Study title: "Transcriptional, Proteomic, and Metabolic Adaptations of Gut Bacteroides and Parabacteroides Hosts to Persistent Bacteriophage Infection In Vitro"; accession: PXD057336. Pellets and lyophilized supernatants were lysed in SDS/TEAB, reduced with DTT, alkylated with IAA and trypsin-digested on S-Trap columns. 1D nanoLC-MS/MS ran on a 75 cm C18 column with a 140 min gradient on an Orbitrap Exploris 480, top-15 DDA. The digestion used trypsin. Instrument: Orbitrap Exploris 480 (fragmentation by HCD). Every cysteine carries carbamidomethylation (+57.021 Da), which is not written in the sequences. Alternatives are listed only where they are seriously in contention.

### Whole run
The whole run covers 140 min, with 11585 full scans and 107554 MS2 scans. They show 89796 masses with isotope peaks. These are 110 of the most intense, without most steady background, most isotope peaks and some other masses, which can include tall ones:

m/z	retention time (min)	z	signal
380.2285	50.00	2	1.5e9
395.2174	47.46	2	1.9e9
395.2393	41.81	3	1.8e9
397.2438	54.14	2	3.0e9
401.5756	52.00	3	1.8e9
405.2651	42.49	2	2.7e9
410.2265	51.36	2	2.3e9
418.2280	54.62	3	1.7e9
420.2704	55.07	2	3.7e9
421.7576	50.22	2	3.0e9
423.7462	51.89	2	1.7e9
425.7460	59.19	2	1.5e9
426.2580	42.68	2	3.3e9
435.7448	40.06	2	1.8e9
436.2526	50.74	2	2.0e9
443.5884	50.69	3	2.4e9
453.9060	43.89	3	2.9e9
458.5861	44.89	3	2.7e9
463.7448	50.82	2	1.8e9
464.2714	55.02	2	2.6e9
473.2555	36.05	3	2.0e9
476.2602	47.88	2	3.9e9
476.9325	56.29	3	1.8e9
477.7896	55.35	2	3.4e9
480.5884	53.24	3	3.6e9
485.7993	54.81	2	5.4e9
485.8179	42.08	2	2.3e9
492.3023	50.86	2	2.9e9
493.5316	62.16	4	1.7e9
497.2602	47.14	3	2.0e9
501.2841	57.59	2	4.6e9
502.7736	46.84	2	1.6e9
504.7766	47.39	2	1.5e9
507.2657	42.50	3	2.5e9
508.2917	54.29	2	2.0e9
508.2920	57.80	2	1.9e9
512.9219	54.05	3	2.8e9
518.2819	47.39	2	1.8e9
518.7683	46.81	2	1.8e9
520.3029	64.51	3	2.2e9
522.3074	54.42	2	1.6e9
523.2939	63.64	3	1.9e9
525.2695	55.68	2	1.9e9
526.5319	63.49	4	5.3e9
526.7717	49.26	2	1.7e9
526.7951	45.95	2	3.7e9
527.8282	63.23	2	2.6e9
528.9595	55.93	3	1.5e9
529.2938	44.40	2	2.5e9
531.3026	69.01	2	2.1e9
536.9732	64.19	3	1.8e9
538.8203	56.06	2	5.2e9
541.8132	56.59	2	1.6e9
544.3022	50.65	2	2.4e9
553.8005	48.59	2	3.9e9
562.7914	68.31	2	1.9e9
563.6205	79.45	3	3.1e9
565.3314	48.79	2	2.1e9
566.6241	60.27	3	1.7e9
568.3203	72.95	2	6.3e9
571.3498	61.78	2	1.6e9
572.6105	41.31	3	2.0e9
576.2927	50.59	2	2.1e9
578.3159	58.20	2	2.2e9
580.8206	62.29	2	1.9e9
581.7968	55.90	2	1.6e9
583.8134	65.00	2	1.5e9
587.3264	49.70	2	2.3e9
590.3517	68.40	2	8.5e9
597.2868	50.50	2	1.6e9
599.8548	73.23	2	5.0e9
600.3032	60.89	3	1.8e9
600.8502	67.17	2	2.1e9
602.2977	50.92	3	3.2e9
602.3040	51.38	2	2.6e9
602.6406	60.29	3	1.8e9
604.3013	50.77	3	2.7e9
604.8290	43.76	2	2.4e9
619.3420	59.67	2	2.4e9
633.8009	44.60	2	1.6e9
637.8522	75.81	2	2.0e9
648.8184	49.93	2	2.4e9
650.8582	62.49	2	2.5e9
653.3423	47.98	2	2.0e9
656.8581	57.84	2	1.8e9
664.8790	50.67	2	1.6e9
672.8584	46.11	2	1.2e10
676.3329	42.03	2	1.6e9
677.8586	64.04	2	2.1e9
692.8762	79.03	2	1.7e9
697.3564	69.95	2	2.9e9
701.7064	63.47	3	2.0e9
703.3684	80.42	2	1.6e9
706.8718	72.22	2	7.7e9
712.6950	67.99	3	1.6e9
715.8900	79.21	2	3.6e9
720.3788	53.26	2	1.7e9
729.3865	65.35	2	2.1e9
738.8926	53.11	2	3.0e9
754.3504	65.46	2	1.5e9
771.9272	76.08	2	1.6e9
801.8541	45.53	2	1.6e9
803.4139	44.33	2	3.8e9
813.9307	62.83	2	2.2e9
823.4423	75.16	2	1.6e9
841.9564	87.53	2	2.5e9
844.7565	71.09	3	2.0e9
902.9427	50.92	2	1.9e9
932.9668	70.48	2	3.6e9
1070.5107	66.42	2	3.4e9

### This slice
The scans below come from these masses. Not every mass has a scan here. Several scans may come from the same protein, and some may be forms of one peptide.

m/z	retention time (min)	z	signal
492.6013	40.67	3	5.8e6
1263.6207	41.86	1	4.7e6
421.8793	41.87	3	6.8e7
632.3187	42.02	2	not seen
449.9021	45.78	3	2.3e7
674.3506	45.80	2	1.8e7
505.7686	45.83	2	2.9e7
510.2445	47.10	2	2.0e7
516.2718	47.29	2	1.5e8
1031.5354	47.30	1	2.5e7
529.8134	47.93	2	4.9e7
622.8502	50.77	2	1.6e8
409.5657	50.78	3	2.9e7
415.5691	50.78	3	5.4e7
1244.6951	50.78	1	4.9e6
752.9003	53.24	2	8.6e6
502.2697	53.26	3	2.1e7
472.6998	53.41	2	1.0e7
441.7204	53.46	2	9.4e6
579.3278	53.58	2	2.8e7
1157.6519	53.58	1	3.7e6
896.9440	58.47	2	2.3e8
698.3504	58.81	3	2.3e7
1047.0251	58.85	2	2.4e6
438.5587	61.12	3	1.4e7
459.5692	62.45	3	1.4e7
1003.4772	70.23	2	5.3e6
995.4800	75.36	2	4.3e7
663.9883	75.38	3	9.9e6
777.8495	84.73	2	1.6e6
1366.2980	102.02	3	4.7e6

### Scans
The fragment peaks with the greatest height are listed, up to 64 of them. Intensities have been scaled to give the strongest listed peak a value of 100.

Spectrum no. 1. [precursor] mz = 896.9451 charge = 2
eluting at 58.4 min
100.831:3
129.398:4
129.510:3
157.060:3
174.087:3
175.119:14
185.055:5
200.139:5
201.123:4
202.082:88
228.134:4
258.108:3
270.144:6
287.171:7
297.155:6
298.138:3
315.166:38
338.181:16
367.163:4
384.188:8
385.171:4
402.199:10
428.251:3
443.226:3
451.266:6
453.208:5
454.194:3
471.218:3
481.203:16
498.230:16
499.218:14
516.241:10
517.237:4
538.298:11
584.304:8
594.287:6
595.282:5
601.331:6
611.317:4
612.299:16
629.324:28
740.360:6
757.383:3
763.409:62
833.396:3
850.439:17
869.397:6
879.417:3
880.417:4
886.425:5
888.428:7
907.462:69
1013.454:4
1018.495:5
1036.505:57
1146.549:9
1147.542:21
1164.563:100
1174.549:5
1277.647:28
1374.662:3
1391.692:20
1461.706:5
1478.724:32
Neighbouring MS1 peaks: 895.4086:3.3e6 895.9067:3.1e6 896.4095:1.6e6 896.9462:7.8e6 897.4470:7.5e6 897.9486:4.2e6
Assignments: y1 +R at 175.119, y2 +Y at 338.181, y3 +L at 451.266, y4 +S at 538.298, y6 +PQ at 763.409, y7 +S at 850.439, y8 +G at 907.462, y9 +E at 1036.505, y10 +Q at 1164.563, y11 +I at 1277.647, y12 +N at 1391.692, y13 +S at 1478.724, b2 +SN at 202.082, b3 +I at 315.166, b4 +S at 402.199, b5 +N at 516.241, b6 +I at 629.324, b7 +Q at 757.383, b8 +E at 886.425, y9-H2O at 1018.495, y10-H2O at 1146.549, y10-NH3 at 1147.542, y12-NH3 at 1374.662, y13-NH3 at 1461.706, b2-NH3 at 185.055, b3-H2O at 297.155, b3-NH3 at 298.138, b4-H2O at 384.188, b4-NH3 at 385.171, b5-H2O at 498.230, b5-NH3 at 499.218, b6-H2O at 611.317, b6-NH3 at 612.299, b7-NH3 at 740.360, b8-NH3 at 869.397, b10-NH3 at 1013.454, a2 at 174.087, a3 at 287.171, a6 at 601.331, precursor-NH3(2+) at 888.428, int NI-CO at 200.139, int IS at 201.123, int NI at 228.134, int QE at 258.108, int ISNI at 428.251, int SNIQ at 443.226
Candidates:
* SNISNIQEGSPQSLYR (0.99)
From: DUF349 domain-containing protein (DWX27_23765, A0A3E4I2I1, Bacteroides intestinalis)

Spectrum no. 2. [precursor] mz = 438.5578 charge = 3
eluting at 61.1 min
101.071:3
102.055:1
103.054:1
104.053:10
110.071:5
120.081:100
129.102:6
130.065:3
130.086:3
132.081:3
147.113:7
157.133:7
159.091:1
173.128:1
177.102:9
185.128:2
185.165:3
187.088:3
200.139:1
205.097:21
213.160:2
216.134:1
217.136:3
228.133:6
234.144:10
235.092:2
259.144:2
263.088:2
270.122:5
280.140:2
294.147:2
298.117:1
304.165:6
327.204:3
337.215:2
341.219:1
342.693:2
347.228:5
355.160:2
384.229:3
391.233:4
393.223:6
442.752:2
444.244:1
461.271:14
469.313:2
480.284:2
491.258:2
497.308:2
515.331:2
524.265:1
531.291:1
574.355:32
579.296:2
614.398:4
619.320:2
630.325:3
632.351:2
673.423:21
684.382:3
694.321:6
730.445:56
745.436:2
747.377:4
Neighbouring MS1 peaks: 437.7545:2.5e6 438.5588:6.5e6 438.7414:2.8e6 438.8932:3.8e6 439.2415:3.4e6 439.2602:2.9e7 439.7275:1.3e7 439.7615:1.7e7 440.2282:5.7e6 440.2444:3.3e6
Assignments: y1 +K at 147.113, y3 +PF at 391.233, y6 +GHV at 684.382, y6(2+) at 342.693, y8(2+) +SI at 442.752, y1-H2O at 129.102, y1-NH3 at 130.086, y9-NH3(2+) at 491.258, b2-H2O at 298.117, a1 at 102.055, H immonium at 110.071, F immonium at 120.081, W immonium at 159.091
Candidates:
* EWNSIGHVPFK (0.90)
From: DUF349 domain-containing protein (DWX27_23765, A0A3E4I2I1, Bacteroides intestinalis)
Likely interfering peptide: FGVINISK (2+, m/z 439.26): b2 at 205.097, y2 at 234.144, b3 at 304.165, y3 at 347.228, y4 at 461.271, b5 at 531.291, y5 at 574.355, y6 at 673.423, y7 at 730.445

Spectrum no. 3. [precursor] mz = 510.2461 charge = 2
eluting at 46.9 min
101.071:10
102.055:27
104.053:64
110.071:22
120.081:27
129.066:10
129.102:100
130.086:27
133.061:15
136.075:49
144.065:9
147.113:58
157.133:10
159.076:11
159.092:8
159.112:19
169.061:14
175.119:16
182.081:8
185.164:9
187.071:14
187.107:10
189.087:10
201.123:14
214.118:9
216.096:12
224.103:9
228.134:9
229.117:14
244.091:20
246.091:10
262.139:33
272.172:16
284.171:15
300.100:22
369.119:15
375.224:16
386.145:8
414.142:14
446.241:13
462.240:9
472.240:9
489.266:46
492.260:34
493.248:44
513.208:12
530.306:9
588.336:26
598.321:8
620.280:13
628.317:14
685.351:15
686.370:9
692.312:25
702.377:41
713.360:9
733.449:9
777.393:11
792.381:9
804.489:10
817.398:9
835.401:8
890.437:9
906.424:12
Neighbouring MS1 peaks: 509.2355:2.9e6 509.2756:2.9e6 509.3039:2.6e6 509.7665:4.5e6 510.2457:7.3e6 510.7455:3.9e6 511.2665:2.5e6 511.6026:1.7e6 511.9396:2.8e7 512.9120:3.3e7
Assignments: y1 +K at 147.113, y2 +D at 262.139, y3 +L at 375.224, y4 +N at 489.266, y5 +V at 588.336, y6 +N at 702.377, y8 +GM at 890.437, b2 +EG at 187.071, y1-H2O at 129.102, y1-NH3 at 130.086, y4-NH3 at 472.240, y6-NH3 at 685.351, b2-H2O at 169.061, b3-H2O at 300.100, b4-H2O at 414.142, b5-H2O at 513.208, a1 at 102.055, a2 at 159.076, M immonium at 104.053
Candidates:
* EGMNVNLDK (0.99)
From: DUF349 domain-containing protein (DWX27_23765, A0A3E4I2I1, Bacteroides intestinalis)

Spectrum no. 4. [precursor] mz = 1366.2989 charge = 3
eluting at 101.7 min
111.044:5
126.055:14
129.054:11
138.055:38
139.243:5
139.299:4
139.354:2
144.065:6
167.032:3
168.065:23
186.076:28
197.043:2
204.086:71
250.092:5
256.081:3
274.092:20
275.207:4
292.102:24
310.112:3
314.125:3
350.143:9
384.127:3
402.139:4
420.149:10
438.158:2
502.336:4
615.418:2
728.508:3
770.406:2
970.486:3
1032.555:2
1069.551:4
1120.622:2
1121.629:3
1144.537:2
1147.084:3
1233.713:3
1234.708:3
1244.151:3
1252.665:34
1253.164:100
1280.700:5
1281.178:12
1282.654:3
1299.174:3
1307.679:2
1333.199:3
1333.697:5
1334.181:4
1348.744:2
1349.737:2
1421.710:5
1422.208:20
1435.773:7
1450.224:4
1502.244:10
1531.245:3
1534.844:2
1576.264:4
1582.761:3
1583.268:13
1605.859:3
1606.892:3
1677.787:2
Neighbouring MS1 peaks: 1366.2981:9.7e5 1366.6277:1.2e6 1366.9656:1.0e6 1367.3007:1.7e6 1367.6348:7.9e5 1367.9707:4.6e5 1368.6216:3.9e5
Assignments: no assignments
Candidates: unidentified

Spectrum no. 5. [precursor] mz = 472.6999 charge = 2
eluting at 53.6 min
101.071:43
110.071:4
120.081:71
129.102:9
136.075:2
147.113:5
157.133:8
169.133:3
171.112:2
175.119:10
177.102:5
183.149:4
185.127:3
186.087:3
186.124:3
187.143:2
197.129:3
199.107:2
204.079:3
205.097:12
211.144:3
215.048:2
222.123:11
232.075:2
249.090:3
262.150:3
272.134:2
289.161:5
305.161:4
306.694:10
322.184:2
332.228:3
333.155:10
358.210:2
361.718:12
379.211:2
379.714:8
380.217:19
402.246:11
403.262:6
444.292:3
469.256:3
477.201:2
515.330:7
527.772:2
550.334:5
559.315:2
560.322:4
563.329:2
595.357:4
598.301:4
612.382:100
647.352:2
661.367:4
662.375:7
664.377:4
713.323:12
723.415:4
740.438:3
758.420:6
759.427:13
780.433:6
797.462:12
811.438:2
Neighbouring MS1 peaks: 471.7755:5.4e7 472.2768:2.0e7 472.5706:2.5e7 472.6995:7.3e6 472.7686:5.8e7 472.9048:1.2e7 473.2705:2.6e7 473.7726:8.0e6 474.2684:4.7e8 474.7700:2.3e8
Assignments: y1 +R at 175.119, y2 +F at 322.184, y3 +F at 469.256, y4 +E at 598.301, y5 +D at 713.323, b2 +AC at 232.075, y2-NH3 at 305.161, a2 at 204.079, F immonium at 120.081
Candidates:
* ACDEFFR (0.99)
From: DUF349 domain-containing protein (DWX27_23765, A0A3E4I2I1, Bacteroides intestinalis)
Likely interfering peptide: FGQPILNR (2+, m/z 472.77): b2 at 205.097, y2 at 289.161, b3 at 333.155, y3 at 402.246, y4 at 515.330, y5 at 612.382, y6 at 740.438, y7 at 797.462

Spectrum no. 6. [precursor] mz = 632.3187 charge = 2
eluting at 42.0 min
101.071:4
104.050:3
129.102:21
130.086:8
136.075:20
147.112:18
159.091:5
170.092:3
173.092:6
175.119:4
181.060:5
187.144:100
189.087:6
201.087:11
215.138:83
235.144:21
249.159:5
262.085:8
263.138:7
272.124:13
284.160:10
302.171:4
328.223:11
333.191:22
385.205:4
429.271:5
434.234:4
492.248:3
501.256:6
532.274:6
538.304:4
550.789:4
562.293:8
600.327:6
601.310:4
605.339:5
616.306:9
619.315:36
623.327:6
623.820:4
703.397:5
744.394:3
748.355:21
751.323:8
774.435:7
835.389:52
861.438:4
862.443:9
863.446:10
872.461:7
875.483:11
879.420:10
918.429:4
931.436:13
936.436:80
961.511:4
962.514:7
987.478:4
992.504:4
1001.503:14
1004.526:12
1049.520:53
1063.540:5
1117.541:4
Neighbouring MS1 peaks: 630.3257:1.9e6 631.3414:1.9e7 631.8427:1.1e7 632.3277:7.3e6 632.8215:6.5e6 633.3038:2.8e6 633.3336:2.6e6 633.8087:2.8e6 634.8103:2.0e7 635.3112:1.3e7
Assignments: y1 +K at 147.112, y2 +W at 333.191, y6 at 751.323, y7 +K at 879.420, y8 +L at 992.504, y9 +A at 1063.540, y9(2+) at 532.274, b2 +AE at 201.087, b3 +A at 272.124, b4 +L at 385.205, b9 at 931.436, y1-H2O at 129.102, y1-NH3 at 130.086, a2 at 173.092, W immonium at 159.091
Candidates:
* AEALKDSTDWK (0.90)
From: DUF349 domain-containing protein (DWX27_23765, A0A3E4I2I1, Bacteroides intestinalis)
Likely interfering peptide: NM[Oxidation]ETATDVAAVK (2+, m/z 633.30): b2 at 262.085, y7 at 703.397, y8 at 774.435, y9 at 875.483, y10 at 1004.526

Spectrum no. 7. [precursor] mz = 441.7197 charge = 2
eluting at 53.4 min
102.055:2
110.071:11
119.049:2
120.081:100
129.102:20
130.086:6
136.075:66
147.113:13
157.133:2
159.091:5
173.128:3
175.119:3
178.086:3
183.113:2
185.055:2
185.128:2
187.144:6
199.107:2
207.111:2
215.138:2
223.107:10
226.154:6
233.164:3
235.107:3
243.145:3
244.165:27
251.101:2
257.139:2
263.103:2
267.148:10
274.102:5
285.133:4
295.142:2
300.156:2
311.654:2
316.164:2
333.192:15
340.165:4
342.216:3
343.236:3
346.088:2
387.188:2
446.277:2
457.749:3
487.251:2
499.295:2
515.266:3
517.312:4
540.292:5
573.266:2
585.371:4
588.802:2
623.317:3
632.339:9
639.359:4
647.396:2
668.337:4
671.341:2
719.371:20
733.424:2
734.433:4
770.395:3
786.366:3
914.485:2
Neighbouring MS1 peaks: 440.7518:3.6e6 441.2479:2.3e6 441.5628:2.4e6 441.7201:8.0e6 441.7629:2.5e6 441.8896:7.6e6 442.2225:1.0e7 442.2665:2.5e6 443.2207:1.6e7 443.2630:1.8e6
Assignments: y1 +K at 147.113, y2 +W at 333.192, y3 +I at 446.277, y4 +A at 517.312, y5 +D at 632.339, y6 +S at 719.371, b2 +YS at 251.101, y1-H2O at 129.102, y1-NH3 at 130.086, y2-NH3 at 316.164, a2 at 223.107, int SDA at 274.102, int DAI at 300.156, int SDAI at 387.188, Y immonium at 136.075, W immonium at 159.091
Candidates:
* YSDAIWK (0.99)
From: DUF349 domain-containing protein (DWX27_23765, A0A3E4I2I1, Bacteroides intestinalis)

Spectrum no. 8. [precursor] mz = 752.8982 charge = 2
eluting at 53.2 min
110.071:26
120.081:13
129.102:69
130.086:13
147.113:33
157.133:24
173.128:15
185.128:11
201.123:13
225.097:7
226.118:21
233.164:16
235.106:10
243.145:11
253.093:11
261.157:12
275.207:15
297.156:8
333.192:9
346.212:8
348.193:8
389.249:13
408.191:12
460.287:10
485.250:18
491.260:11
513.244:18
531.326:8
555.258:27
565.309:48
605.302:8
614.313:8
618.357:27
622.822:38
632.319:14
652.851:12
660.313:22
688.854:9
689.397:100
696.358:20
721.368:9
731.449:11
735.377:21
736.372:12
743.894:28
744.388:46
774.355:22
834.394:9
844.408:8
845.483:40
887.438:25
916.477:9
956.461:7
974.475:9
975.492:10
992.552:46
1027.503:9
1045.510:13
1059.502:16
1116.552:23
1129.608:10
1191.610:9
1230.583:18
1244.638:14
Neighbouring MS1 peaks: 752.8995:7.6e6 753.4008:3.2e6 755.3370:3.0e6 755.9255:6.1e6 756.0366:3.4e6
Assignments: y1 +K at 147.113, y2 +K at 275.207, y3 +N at 389.249, y4 +A at 460.287, y5 +A at 531.326, y6 +S at 618.357, y7 +I at 731.449, y8 +N at 845.483, y9 +F at 992.552, y10 +H at 1129.608, y10(2+) at 565.309, y11 +D at 1244.638, y11(2+) at 622.822, y12(2+) +F at 696.358, b2 +LF at 261.157, b4 +DH at 513.244, b5 +F at 660.313, b6 +N at 774.355, b7 +I at 887.438, b8 +S at 974.475, b9 +A at 1045.510, b10 +A at 1116.552, b11 +N at 1230.583, y1-H2O at 129.102, y1-NH3 at 130.086, y11-NH3(2+) at 614.313, b2-H2O at 243.145, b8-H2O at 956.461, b9-H2O at 1027.503, a2 at 233.164, a3 at 348.193, a4 at 485.250, a5 at 632.319, precursor-H2O(2+) at 743.894, precursor-NH3(2+) at 744.388, int IS-CO at 173.128, int IS at 201.123, int DH-CO at 225.097, int DH at 253.093, H immonium at 110.071, F immonium at 120.081
Candidates:
* LFDHFNISAANKK (0.99)
From: DUF349 domain-containing protein (DWX27_23765, A0A3E4I2I1, Bacteroides intestinalis)

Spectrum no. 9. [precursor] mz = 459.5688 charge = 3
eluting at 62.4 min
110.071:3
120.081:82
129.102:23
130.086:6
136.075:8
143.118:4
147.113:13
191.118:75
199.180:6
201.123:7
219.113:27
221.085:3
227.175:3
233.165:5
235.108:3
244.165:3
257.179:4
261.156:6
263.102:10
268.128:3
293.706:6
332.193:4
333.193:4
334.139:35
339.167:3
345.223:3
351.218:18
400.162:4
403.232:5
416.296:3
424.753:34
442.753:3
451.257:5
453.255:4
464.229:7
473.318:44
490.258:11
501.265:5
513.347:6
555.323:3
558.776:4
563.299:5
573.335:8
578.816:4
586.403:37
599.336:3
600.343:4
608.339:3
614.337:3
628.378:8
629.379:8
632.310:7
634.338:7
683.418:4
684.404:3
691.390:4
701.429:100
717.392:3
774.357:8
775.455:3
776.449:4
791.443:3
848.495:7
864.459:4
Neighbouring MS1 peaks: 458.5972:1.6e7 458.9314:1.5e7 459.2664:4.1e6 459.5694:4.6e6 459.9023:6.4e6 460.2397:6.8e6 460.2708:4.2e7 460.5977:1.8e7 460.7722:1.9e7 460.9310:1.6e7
Against scan 8, the neutral mass is about 128.10 Da lighter. Recurring here: that scan's b2, b6 and y1. Shifted by that mass: scan 8's y4 to 332.193 (y3 here), y5 to 403.232 (y4 here), y6 to 490.258 (y5 here), y8 to 717.392 (y7 here), y9 to 864.459 (y8 here).
Assignments: y1 +K at 147.113, y3 +AN at 332.193, y4 +A at 403.232, y5 +S at 490.258, y7 +NI at 717.392, y8 +F at 864.459, y9(2+) +H at 501.265, y11(2+) +FD at 632.310, b2 +LF at 261.156, b6 at 774.357, b10(2+) at 558.776, y1-H2O at 129.102, y1-NH3 at 130.086, a2 at 233.165, int FDH at 400.162, H immonium at 110.071, F immonium at 120.081
Candidates:
* LFDHFNISAANK (0.99)
From: DUF349 domain-containing protein (DWX27_23765, A0A3E4I2I1, Bacteroides intestinalis)

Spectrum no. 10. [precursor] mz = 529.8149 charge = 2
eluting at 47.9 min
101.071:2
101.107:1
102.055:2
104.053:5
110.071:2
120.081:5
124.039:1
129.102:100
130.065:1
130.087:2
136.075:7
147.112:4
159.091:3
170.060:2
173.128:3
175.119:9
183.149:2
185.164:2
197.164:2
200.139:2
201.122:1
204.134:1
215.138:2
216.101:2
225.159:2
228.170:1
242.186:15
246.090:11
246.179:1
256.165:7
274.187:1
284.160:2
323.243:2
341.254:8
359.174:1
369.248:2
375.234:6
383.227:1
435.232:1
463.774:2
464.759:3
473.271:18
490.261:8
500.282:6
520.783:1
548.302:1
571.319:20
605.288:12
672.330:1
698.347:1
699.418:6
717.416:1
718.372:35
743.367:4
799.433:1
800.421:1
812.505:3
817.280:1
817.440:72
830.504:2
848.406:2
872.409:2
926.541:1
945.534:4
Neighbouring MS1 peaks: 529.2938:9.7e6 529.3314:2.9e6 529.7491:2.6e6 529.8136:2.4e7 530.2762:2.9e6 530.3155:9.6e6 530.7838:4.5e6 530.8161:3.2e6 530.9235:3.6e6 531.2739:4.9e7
Assignments: y1 +R at 175.119, y3 +SI at 375.234, y4 +D at 490.261, y5 +D at 605.288, y6 +I at 718.372, y7 +V at 817.440, y8 +K at 945.534, y8(2+) at 473.271, b2 +IK at 242.186, b3 +V at 341.254, y7-H2O at 799.433, y7-NH3 at 800.421, y8-NH3(2+) at 464.759, b2-NH3 at 225.159, b3-H2O at 323.243, int SI-CO at 173.128, int SI at 201.122, int KV at 228.170, K immonium at 101.107
Candidates:
* IKVIDDSIR (0.99)
From: DUF349 domain-containing protein (DWX27_23765, A0A3E4I2I1, Bacteroides intestinalis)
Likely interfering peptide: MNIKPLADR (2+, m/z 529.29): b2 at 246.090, b3 at 359.174, y5 at 571.319, y6 at 699.418, y8 at 926.541

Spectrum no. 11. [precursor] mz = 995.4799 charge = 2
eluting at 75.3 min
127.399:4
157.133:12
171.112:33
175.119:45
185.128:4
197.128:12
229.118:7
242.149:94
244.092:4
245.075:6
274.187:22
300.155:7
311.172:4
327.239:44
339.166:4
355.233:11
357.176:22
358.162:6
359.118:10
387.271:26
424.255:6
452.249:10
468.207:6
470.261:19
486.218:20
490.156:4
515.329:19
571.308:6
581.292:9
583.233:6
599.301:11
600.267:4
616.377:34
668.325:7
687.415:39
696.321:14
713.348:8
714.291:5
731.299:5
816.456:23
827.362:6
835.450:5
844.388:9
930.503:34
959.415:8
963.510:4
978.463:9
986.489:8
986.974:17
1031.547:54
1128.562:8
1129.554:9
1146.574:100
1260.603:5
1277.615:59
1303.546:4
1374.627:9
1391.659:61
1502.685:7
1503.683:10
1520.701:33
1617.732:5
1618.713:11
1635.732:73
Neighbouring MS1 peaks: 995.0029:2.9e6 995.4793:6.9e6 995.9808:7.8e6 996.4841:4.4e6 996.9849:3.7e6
Assignments: y1 +R at 175.119, y2 +V at 274.187, y3 +L at 387.271, y4 +Q at 515.329, y5 +T at 616.377, y6 +A at 687.415, y7 +E at 816.456, y8 +N at 930.503, y9 +T at 1031.547, y10 +D at 1146.574, y11 +M at 1277.615, y12 +N at 1391.659, y13 +E at 1520.701, y14 +D at 1635.732, b2 +LG at 171.112, b3 +A at 242.149, b4 +I at 355.233, b5 +D at 470.261, b6 +E at 599.301, b7 +N at 713.348, b8 +M at 844.388, b9 +D at 959.415, b12 +TNE at 1303.546, y10-H2O at 1128.562, y10-NH3 at 1129.554, y12-NH3 at 1374.627, y13-H2O at 1502.685, y13-NH3 at 1503.683, y14-NH3 at 1618.713, b5-H2O at 452.249, b6-H2O at 581.292, b8-NH3 at 827.362, a4 at 327.239, a6 at 571.308, precursor-NH3(2+) at 986.974, int AI-CO at 157.133, int AI at 185.128, int ID at 229.118, int EN at 244.092, int DE at 245.075, int AID at 300.155, int GAID at 357.176, int IDE at 358.162, int DEN at 359.118, int DENM at 490.156
Candidates:
* LGAIDENMDTNEATQLVR (0.99)
From: DUF349 domain-containing protein (DWX27_23765, A0A3E4I2I1, Bacteroides intestinalis)

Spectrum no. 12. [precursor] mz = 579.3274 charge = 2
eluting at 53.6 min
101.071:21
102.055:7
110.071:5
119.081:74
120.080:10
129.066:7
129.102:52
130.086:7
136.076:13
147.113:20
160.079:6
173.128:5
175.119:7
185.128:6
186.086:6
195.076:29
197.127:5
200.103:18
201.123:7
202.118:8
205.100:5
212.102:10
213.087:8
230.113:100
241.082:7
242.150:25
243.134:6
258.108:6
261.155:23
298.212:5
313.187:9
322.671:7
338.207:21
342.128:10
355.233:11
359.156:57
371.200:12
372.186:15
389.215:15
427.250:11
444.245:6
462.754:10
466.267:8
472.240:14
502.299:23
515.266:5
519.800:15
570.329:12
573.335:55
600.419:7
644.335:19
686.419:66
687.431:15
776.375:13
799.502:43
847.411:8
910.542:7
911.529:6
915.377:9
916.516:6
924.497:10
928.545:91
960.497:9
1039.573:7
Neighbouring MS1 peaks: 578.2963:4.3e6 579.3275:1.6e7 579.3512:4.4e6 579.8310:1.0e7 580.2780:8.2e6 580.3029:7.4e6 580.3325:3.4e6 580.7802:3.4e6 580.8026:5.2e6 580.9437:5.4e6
Assignments: y1 +K at 147.113, y2 +N at 261.155, y3 +Q at 389.215, y4 +L at 502.299, y5 +A at 573.335, y6 +I at 686.419, y7 +I at 799.502, y8 +E at 928.545, b2 +TQ at 230.113, b3 +E at 359.156, b4 +I at 472.240, y1-H2O at 129.102, y1-NH3 at 130.086, y3-H2O at 371.200, y3-NH3 at 372.186, y8-H2O at 910.542, y9-NH3 at 1039.573, y9-H2O(2+) at 519.800, b2-H2O at 212.102, b2-NH3 at 213.087, b3-NH3 at 342.128, a2 at 202.118, a4 at 444.245, precursor-H2O(2+) at 570.329, int IA at 185.128, int LQ at 242.150, int EI at 243.134, int QE at 258.108, int IIA at 298.212, int ALQ at 313.187, Q immonium at 101.071, E immonium at 102.055
Candidates:
* TQEIIALQNK (0.99)
From: DUF349 domain-containing protein (DWX27_23765, A0A3E4I2I1, Bacteroides intestinalis)

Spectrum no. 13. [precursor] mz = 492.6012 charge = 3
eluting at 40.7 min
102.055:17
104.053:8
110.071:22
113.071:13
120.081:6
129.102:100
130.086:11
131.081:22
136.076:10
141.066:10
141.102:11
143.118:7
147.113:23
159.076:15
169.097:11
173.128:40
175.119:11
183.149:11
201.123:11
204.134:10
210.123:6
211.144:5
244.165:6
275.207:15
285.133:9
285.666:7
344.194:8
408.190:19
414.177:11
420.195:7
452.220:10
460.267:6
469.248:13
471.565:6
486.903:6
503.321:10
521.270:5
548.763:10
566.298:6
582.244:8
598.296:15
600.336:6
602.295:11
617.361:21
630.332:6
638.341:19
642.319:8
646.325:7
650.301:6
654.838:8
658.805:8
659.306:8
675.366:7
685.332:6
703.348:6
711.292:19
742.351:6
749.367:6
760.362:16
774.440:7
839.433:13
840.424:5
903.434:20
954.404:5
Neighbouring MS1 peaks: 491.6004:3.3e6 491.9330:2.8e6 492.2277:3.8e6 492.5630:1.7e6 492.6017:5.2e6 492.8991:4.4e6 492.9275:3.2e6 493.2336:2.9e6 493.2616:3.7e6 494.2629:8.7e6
Assignments: y1 +K at 147.113, y2 +K at 275.207, y4 +LD at 503.321, y5 +N at 617.361, y11(2+) at 638.341, b2 +SL at 201.123, b6 at 646.325, b7 +N at 760.362, y1-H2O at 129.102, y1-NH3 at 130.086, y5-NH3 at 600.336, b7-H2O at 742.351, a2 at 173.128, E immonium at 102.055, M immonium at 104.053
Candidates:
* SLKEGMNVNLDKK (0.99)
From: DUF349 domain-containing protein (DWX27_23765, A0A3E4I2I1, Bacteroides intestinalis)

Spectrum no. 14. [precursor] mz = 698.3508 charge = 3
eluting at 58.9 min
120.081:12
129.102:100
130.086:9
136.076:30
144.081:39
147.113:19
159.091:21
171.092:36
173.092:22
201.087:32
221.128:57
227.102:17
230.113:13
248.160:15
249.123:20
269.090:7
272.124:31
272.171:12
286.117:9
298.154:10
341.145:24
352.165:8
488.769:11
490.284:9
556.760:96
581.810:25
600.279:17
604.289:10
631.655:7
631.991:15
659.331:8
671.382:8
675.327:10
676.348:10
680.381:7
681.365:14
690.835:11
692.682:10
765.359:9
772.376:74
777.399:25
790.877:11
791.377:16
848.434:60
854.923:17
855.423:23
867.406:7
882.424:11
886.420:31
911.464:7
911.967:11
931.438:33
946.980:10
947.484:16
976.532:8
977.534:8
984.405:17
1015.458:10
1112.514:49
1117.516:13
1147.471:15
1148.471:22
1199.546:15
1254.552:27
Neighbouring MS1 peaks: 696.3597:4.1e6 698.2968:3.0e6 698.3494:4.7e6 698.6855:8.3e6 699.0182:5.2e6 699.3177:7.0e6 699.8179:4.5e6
Relative to scan 6, this peptide measures about 829.41 Da heavier. Shared peaks include scan 6's b2, b3, b9 and y1. Shifted by that mass, divided by the ion's charge: scan 6's y9(2+) to 946.980 (y17(2+) here).
Assignments: y1 +K at 147.113, y2 +T at 248.160, y4 +EL at 490.284, y6 +AD at 676.348, y7 +T at 777.399, y8 +A at 848.434, y9 +K at 976.532, y9(2+) at 488.769, y10(2+) +W at 581.810, y14(2+) at 790.877, y15(2+) +K at 854.923, y16(2+) +L at 911.464, y17(2+) +A at 946.980, y17(3+) at 631.655, b2 +AE at 201.087, b3 +A at 272.124, b9 at 931.438, b10 +W at 1117.516, y1-H2O at 129.102, y1-NH3 at 130.086, y6-NH3 at 659.331, a2 at 173.092, precursor-NH3(3+) at 692.682, W immonium at 159.091, y17(3+) isotope at 631.991, y14(2+) isotope at 791.377, y15(2+) isotope at 855.423, y16(2+) isotope at 911.967, y17(2+) isotope at 947.484, y9 isotope at 977.534
Candidates:
* AEALKDSTDWKATADELTK (0.99)
From: DUF349 domain-containing protein (DWX27_23765, A0A3E4I2I1, Bacteroides intestinalis)

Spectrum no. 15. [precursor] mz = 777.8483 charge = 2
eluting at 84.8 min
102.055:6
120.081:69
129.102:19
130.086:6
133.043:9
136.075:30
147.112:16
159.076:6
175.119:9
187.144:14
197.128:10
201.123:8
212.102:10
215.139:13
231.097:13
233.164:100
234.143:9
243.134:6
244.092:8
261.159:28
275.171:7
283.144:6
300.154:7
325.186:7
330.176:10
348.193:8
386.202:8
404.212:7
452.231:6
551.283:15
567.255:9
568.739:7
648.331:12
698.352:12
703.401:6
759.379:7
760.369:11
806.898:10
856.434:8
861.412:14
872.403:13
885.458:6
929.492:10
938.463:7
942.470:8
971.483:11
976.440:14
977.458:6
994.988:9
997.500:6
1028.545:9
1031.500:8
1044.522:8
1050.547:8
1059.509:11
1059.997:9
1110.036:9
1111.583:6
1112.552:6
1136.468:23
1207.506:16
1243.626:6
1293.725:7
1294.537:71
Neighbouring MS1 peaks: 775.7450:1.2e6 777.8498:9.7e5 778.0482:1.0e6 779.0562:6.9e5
Assignments: y1 +K at 147.112, y2 +Q at 275.171, y3 +E at 404.212, y4 +F at 551.283, y5 +F at 698.352, y6 +Y at 861.412, y7 +D at 976.440, y8 +C at 1136.468, y8(2+) at 568.739, y9 +A at 1207.506, y10 +S at 1294.537, b2 +FI at 261.159, b3 +S at 348.193, y1-H2O at 129.102, y1-NH3 at 130.086, y3-H2O at 386.202, a2 at 233.164, int SA at 159.076, int IS at 201.123, E immonium at 102.055, F immonium at 120.081, C(cam) immonium at 133.043, Y immonium at 136.075
Candidates:
* FISACDYFFEQK (0.99)
From: DUF349 domain-containing protein (DWX27_23765, A0A3E4I2I1, Bacteroides intestinalis)

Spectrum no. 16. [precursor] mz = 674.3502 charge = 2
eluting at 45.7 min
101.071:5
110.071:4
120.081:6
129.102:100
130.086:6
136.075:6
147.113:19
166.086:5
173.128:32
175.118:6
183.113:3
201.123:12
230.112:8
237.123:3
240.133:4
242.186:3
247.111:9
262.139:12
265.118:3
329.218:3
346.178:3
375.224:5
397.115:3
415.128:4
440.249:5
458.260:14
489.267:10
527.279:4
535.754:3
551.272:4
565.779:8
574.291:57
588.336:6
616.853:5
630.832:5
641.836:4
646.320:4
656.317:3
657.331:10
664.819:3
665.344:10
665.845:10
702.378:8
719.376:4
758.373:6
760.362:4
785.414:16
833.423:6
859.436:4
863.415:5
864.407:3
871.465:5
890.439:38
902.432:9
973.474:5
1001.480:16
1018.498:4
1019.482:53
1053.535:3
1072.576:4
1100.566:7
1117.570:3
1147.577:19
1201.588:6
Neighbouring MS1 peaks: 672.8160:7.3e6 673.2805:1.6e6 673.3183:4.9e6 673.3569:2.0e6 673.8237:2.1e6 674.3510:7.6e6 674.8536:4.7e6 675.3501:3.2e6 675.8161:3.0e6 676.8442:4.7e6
Relative to scan 13, this peptide measures about 128.10 Da lighter. The peaks in common include that scan's b2, b6, b7 and y1. Moved by the same mass, divided by the ion's charge: scan 13's y4 to 375.224 (y3 here), y5 to 489.267 (y4 here), y11(2+) to 574.291 (y10(2+) here).
Assignments: y1 +K at 147.113, y2 +D at 262.139, y3 +L at 375.224, y4 +N at 489.267, y5 +V at 588.336, y6 +N at 702.378, y7 +M at 833.423, y8 +G at 890.439, y9 +E at 1019.482, y10 +K at 1147.577, y10(2+) at 574.291, y11(2+) +L at 630.832, b2 +SL at 201.123, b3 +K at 329.218, b4 +E at 458.260, b6 +GM at 646.320, b7 +N at 760.362, b8 +V at 859.436, b9 +N at 973.474, b11 +LD at 1201.588, y1-H2O at 129.102, y1-NH3 at 130.086, y9-H2O at 1001.480, y10-NH3(2+) at 565.779, b2-H2O at 183.113, b4-H2O at 440.249, a2 at 173.128, precursor-H2O(2+) at 665.344, int LK at 242.186, precursor-H2O(2+) isotope at 665.845
Candidates:
* SLKEGMNVNLDK (0.99)
From: DUF349 domain-containing protein (DWX27_23765, A0A3E4I2I1, Bacteroides intestinalis)

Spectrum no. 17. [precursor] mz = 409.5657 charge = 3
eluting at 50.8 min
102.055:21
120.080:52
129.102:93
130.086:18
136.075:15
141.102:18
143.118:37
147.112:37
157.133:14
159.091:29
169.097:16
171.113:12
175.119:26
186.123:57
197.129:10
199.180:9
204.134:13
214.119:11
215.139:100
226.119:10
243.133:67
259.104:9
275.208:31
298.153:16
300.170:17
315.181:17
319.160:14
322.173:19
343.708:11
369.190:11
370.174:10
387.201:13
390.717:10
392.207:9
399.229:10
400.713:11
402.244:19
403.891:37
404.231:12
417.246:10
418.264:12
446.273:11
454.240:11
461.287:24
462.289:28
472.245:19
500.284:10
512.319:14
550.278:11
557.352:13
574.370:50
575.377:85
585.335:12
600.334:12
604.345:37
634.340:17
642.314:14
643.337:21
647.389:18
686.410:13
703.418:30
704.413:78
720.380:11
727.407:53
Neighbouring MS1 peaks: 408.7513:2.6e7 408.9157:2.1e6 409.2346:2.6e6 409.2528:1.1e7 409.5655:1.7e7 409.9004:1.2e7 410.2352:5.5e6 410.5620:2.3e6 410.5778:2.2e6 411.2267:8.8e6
Assignments: y1 +R at 175.119, y3 +LN at 402.244, y6 +LT[Dehydrated]E at 727.407, b2 +KG at 186.123, b3 +N at 300.170, b4 +S at 387.201, b5 +L at 500.284, b2-NH3 at 169.097, b4-H2O at 369.190, b4-NH3 at 370.174, precursor-NH3(3+) at 403.891, E immonium at 102.055
Candidates:
* KGNSLLT[Dehydrated]ELNR (0.55)
* KGNSLLTE[Dehydrated]LNR (0.30)
Localization is not certain.
From: DUF349 domain-containing protein (DWX27_23765, A0A3E4I2I1, Bacteroides intestinalis)

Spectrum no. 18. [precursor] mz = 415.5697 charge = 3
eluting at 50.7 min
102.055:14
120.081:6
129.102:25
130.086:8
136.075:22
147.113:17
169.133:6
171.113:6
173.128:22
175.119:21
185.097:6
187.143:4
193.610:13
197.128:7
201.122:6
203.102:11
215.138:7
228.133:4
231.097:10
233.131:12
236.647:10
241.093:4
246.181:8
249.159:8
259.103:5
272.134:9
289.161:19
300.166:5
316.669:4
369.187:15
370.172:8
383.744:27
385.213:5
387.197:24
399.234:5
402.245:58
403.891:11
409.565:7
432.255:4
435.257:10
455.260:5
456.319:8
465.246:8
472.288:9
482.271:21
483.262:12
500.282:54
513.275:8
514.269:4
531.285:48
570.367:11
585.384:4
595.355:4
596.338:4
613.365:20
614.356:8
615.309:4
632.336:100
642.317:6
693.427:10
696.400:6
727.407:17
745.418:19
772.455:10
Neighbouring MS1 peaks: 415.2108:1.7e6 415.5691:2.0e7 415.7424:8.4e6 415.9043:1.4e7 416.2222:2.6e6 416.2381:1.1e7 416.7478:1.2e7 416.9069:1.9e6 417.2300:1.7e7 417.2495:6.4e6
Assignments: y1 +R at 175.119, y2 +N at 289.161, y3 +L at 402.245, y4 +E at 531.285, y5 +T at 632.336, y5(2+) at 316.669, y6 +L at 745.418, b3 +KGN at 300.166, b4 +S at 387.197, b5 +L at 500.282, b6 +L at 613.365, y2-NH3 at 272.134, y4-H2O at 513.275, y5-NH3 at 615.309, y6-H2O at 727.407, b4-H2O at 369.187, b4-NH3 at 370.172, b4-H2O(2+) at 185.097, b5-H2O at 482.271, b6-H2O at 595.355, b6-NH3 at 596.338, b7-H2O at 696.400, a5 at 472.288, precursor-H2O(3+) at 409.565, int SL-CO at 173.128, int LT-CO at 187.143, int LT-H2O at 197.128, int SL at 201.122, int TE-CO at 203.102, int LT at 215.138, int LN at 228.133, int TE at 231.097, int GNS-H2O at 241.093, int GNS at 259.103, E immonium at 102.055
Candidates:
* KGNSLLTELNR (0.99)
From: DUF349 domain-containing protein (DWX27_23765, A0A3E4I2I1, Bacteroides intestinalis)

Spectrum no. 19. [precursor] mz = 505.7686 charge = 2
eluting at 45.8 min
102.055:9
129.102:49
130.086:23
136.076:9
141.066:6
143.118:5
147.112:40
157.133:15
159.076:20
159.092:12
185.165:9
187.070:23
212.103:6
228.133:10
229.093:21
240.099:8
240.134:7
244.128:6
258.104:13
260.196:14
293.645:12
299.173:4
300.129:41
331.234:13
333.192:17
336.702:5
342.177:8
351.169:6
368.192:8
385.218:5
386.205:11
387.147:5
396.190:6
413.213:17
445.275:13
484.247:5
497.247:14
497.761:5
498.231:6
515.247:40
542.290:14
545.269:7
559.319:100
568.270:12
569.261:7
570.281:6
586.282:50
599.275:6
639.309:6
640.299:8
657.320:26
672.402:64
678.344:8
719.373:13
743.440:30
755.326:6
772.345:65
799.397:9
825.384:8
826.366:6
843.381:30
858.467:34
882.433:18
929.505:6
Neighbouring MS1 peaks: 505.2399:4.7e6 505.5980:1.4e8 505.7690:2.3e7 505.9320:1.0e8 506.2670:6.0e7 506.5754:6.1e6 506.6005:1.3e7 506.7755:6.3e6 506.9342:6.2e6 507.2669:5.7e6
Against scan 7, this peptide measures about 128.10 Da heavier. Recurring here: scan 7's y1, y2 and y6.
Assignments: y1 +K at 147.112, y2 +W at 333.192, y6 at 719.373, y7 +Y at 882.433, b6 at 678.344, y1-H2O at 129.102, y1-NH3 at 130.086, Y immonium at 136.076, W immonium at 159.092
Candidates:
* KYSDAIWK (0.90)
From: DUF349 domain-containing protein (DWX27_23765, A0A3E4I2I1, Bacteroides intestinalis)
Likely interfering peptide: KEQEAADALNNAIK (3+, m/z 505.60): y2 at 260.196, y3 at 331.234, b3 at 386.205, y4 at 445.275, b4 at 515.247, y5 at 559.319, b5 at 586.282, b6 at 657.320, y6 at 672.402, y7 at 743.440, b7 at 772.345, b8 at 843.381, y8 at 858.467, y9 at 929.505

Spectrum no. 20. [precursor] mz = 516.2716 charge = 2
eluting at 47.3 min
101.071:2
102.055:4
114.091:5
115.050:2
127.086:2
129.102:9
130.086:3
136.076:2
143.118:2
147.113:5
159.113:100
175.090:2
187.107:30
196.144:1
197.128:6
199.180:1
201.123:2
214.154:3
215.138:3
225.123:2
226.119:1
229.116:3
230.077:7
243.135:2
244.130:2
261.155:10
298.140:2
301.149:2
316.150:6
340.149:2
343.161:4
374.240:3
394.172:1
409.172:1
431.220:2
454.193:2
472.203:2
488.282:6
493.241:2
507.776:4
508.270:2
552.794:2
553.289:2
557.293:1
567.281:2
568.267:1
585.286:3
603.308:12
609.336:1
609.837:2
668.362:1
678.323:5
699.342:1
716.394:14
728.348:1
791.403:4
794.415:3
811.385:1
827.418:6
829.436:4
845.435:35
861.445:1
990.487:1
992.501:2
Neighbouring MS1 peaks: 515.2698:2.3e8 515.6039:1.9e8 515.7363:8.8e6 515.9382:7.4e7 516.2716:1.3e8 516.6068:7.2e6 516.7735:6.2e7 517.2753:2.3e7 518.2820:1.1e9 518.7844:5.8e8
Assignments: y1 +K at 147.113, y2 +N at 261.155, y3 +L at 374.240, y4 +N at 488.282, y5 +D at 603.308, y6 +I at 716.394, y7 +E at 845.435, b2 +SV at 187.107, b3 +E at 316.150, y1-H2O at 129.102, y1-NH3 at 130.086, y2-NH3 at 244.130, y7-H2O at 827.418, b3-H2O at 298.140, a2 at 159.113, int VE-CO at 201.123, int EI-CO at 215.138, int EI-H2O at 225.123, int VE at 229.116, int DN at 230.077, int EI at 243.135, int IDN at 343.161, int EIDN at 472.203, E immonium at 102.055
Candidates:
* SVEIDNLNK (0.99)
From: DUF349 domain-containing protein (DWX27_23765, A0A3E4I2I1, Bacteroides intestinalis)
Likely interfering peptide: QLLGQVCSK (2+, m/z 516.78): y3 at 394.172, y4 at 493.241, y6 at 678.323, y7 at 791.403

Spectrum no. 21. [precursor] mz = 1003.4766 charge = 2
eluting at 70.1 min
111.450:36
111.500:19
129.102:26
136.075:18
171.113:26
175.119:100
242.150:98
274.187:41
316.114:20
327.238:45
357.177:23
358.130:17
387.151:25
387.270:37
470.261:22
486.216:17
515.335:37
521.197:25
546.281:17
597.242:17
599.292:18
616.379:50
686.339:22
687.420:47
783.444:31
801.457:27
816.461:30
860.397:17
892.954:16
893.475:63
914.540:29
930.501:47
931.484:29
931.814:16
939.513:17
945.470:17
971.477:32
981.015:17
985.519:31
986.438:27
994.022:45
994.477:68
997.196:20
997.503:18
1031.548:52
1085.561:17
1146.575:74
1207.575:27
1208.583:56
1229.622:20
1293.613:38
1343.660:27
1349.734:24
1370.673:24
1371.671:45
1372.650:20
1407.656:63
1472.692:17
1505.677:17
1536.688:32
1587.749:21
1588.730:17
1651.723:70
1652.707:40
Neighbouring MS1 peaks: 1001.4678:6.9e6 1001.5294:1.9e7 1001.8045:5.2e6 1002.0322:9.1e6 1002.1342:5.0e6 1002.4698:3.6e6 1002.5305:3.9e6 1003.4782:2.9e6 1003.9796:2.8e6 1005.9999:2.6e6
Against scan 11, this peptide measures about 15.99 Da heavier. The peaks in common include scan 11's y3, y4, y5, y6, y7, y8, y9 and y10. Shifted by that mass: that scan's y11 to 1293.613, y12 to 1407.656, y13 to 1536.688, y14 to 1651.723.
Assignments: y1 +R at 175.119, y2 +V at 274.187, y3 +L at 387.270, y4 +Q at 515.335, y5 +T at 616.379, y6 +A at 687.420, y7 +E at 816.461, y8 +N at 930.501, y9 +T at 1031.548, y10 +D at 1146.575, y11 +M[Oxidation] at 1293.613, y12 +N at 1407.656, y13 +E at 1536.688, y14 +D at 1651.723, b2 +LG at 171.113, b3 +A at 242.150, b5 +ID at 470.261, y12-CH4SO at 1343.660, y13-CH4SO at 1472.692, precursor-CH4SO(2+) at 971.477, precursor-H2O(2+) at 994.477, int GAID at 357.177
Candidates:
* LGAIDENM[Oxidation]DTNEATQLVR (0.99)
From: DUF349 domain-containing protein (DWX27_23765, A0A3E4I2I1, Bacteroides intestinalis)

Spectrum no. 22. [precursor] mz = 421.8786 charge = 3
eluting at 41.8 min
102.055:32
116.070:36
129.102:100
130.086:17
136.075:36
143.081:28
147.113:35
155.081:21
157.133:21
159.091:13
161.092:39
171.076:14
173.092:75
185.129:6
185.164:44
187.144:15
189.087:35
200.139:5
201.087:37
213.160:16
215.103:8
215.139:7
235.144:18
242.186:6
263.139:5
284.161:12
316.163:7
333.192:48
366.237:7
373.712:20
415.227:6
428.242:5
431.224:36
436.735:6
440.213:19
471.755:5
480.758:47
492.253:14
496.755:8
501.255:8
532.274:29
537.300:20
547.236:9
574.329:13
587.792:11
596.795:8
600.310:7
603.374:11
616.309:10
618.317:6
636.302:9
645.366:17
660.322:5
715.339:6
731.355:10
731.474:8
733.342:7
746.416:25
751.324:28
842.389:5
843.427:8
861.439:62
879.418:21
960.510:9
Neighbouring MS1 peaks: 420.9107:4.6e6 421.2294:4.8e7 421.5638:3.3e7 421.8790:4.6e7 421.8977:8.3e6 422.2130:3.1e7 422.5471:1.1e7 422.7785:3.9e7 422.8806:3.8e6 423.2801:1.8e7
Same neutral mass as scan 6, in a different charge state and at about the same time. Shared peaks include scan 6's b2, y1, y2, y6, y7 and y9(2+).
Assignments: y1 +K at 147.113, y2 +W at 333.192, y5 +STD at 636.302, y6 +D at 751.324, y7 +K at 879.418, y7(2+) at 440.213, y8(2+) +L at 496.755, y9(2+) +A at 532.274, y10(2+) +E at 596.795, b2 +AE at 201.087, y1-H2O at 129.102, y1-NH3 at 130.086, y2-NH3 at 316.163, y10-H2O(2+) at 587.792, a2 at 173.092, E immonium at 102.055, W immonium at 159.091
Candidates:
* AEALKDSTDWK (0.99)
From: DUF349 domain-containing protein (DWX27_23765, A0A3E4I2I1, Bacteroides intestinalis)
Likely interfering peptide: STLVDTAGRVDK (3+, m/z 421.23): b2 at 189.087, y5 at 574.329, y6 at 645.366, y7 at 746.416, y8 at 861.439, y9 at 960.510

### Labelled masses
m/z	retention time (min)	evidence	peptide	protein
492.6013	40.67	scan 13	SLKEGMNVNLDKK	DUF349 domain-containing protein (A0A3E4I2I1)
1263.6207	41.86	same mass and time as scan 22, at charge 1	AEALKDSTDWK	DUF349 domain-containing protein (A0A3E4I2I1)
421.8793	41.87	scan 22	AEALKDSTDWK	DUF349 domain-containing protein (A0A3E4I2I1)
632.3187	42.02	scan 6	AEALKDSTDWK	DUF349 domain-containing protein (A0A3E4I2I1)
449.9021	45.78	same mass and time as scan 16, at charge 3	SLKEGMNVNLDK	DUF349 domain-containing protein (A0A3E4I2I1)
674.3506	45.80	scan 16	SLKEGMNVNLDK	DUF349 domain-containing protein (A0A3E4I2I1)
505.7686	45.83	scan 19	KYSDAIWK	DUF349 domain-containing protein (A0A3E4I2I1)
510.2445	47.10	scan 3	EGMNVNLDK	DUF349 domain-containing protein (A0A3E4I2I1)
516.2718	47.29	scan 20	SVEIDNLNK	DUF349 domain-containing protein (A0A3E4I2I1)
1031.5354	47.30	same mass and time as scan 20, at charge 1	SVEIDNLNK	DUF349 domain-containing protein (A0A3E4I2I1)
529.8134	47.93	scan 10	IKVIDDSIR	DUF349 domain-containing protein (A0A3E4I2I1)
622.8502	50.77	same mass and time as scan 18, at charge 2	KGNSLLTELNR	DUF349 domain-containing protein (A0A3E4I2I1)
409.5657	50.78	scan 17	KGNSLLT[Dehydrated]ELNR (site uncertain)	DUF349 domain-containing protein (A0A3E4I2I1)
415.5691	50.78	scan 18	KGNSLLTELNR	DUF349 domain-containing protein (A0A3E4I2I1)
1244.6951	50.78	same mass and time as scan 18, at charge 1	KGNSLLTELNR	DUF349 domain-containing protein (A0A3E4I2I1)
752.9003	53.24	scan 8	LFDHFNISAANKK	DUF349 domain-containing protein (A0A3E4I2I1)
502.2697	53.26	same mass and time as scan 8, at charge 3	LFDHFNISAANKK	DUF349 domain-containing protein (A0A3E4I2I1)
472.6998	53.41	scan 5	ACDEFFR	DUF349 domain-containing protein (A0A3E4I2I1)
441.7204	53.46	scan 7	YSDAIWK	DUF349 domain-containing protein (A0A3E4I2I1)
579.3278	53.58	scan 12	TQEIIALQNK	DUF349 domain-containing protein (A0A3E4I2I1)
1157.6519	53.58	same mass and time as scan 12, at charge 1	TQEIIALQNK	DUF349 domain-containing protein (A0A3E4I2I1)
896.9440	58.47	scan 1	SNISNIQEGSPQSLYR	DUF349 domain-containing protein (A0A3E4I2I1)
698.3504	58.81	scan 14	AEALKDSTDWKATADELTK	DUF349 domain-containing protein (A0A3E4I2I1)
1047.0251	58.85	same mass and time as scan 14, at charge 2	AEALKDSTDWKATADELTK	DUF349 domain-containing protein (A0A3E4I2I1)
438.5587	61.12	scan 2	EWNSIGHVPFK	DUF349 domain-containing protein (A0A3E4I2I1)
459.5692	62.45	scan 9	LFDHFNISAANK	DUF349 domain-containing protein (A0A3E4I2I1)
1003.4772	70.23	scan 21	LGAIDENM[Oxidation]DTNEATQLVR	DUF349 domain-containing protein (A0A3E4I2I1)
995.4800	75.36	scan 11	LGAIDENMDTNEATQLVR	DUF349 domain-containing protein (A0A3E4I2I1)
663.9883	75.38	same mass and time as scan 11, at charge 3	LGAIDENMDTNEATQLVR	DUF349 domain-containing protein (A0A3E4I2I1)
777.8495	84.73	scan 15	FISACDYFFEQK	DUF349 domain-containing protein (A0A3E4I2I1)
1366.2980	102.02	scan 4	no label	-

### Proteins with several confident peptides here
- Scans 1, 2, 3, 5, 6, 7, 8, 9, 10, 11, 12, 13, 14, 15, 16, 17, 18, 19, 20, 21 and 22: 18 peptides of DUF349 domain-containing protein (DWX27_23765, A0A3E4I2I1, Bacteroides intestinalis). These scans cover residues 327-336, 358-364, 372-384, 391-409, 423-430, 432-443, 452-460, 468-485, 490-500, 516-528, 534-549, 581-591 and 607-615 of its 618 residues.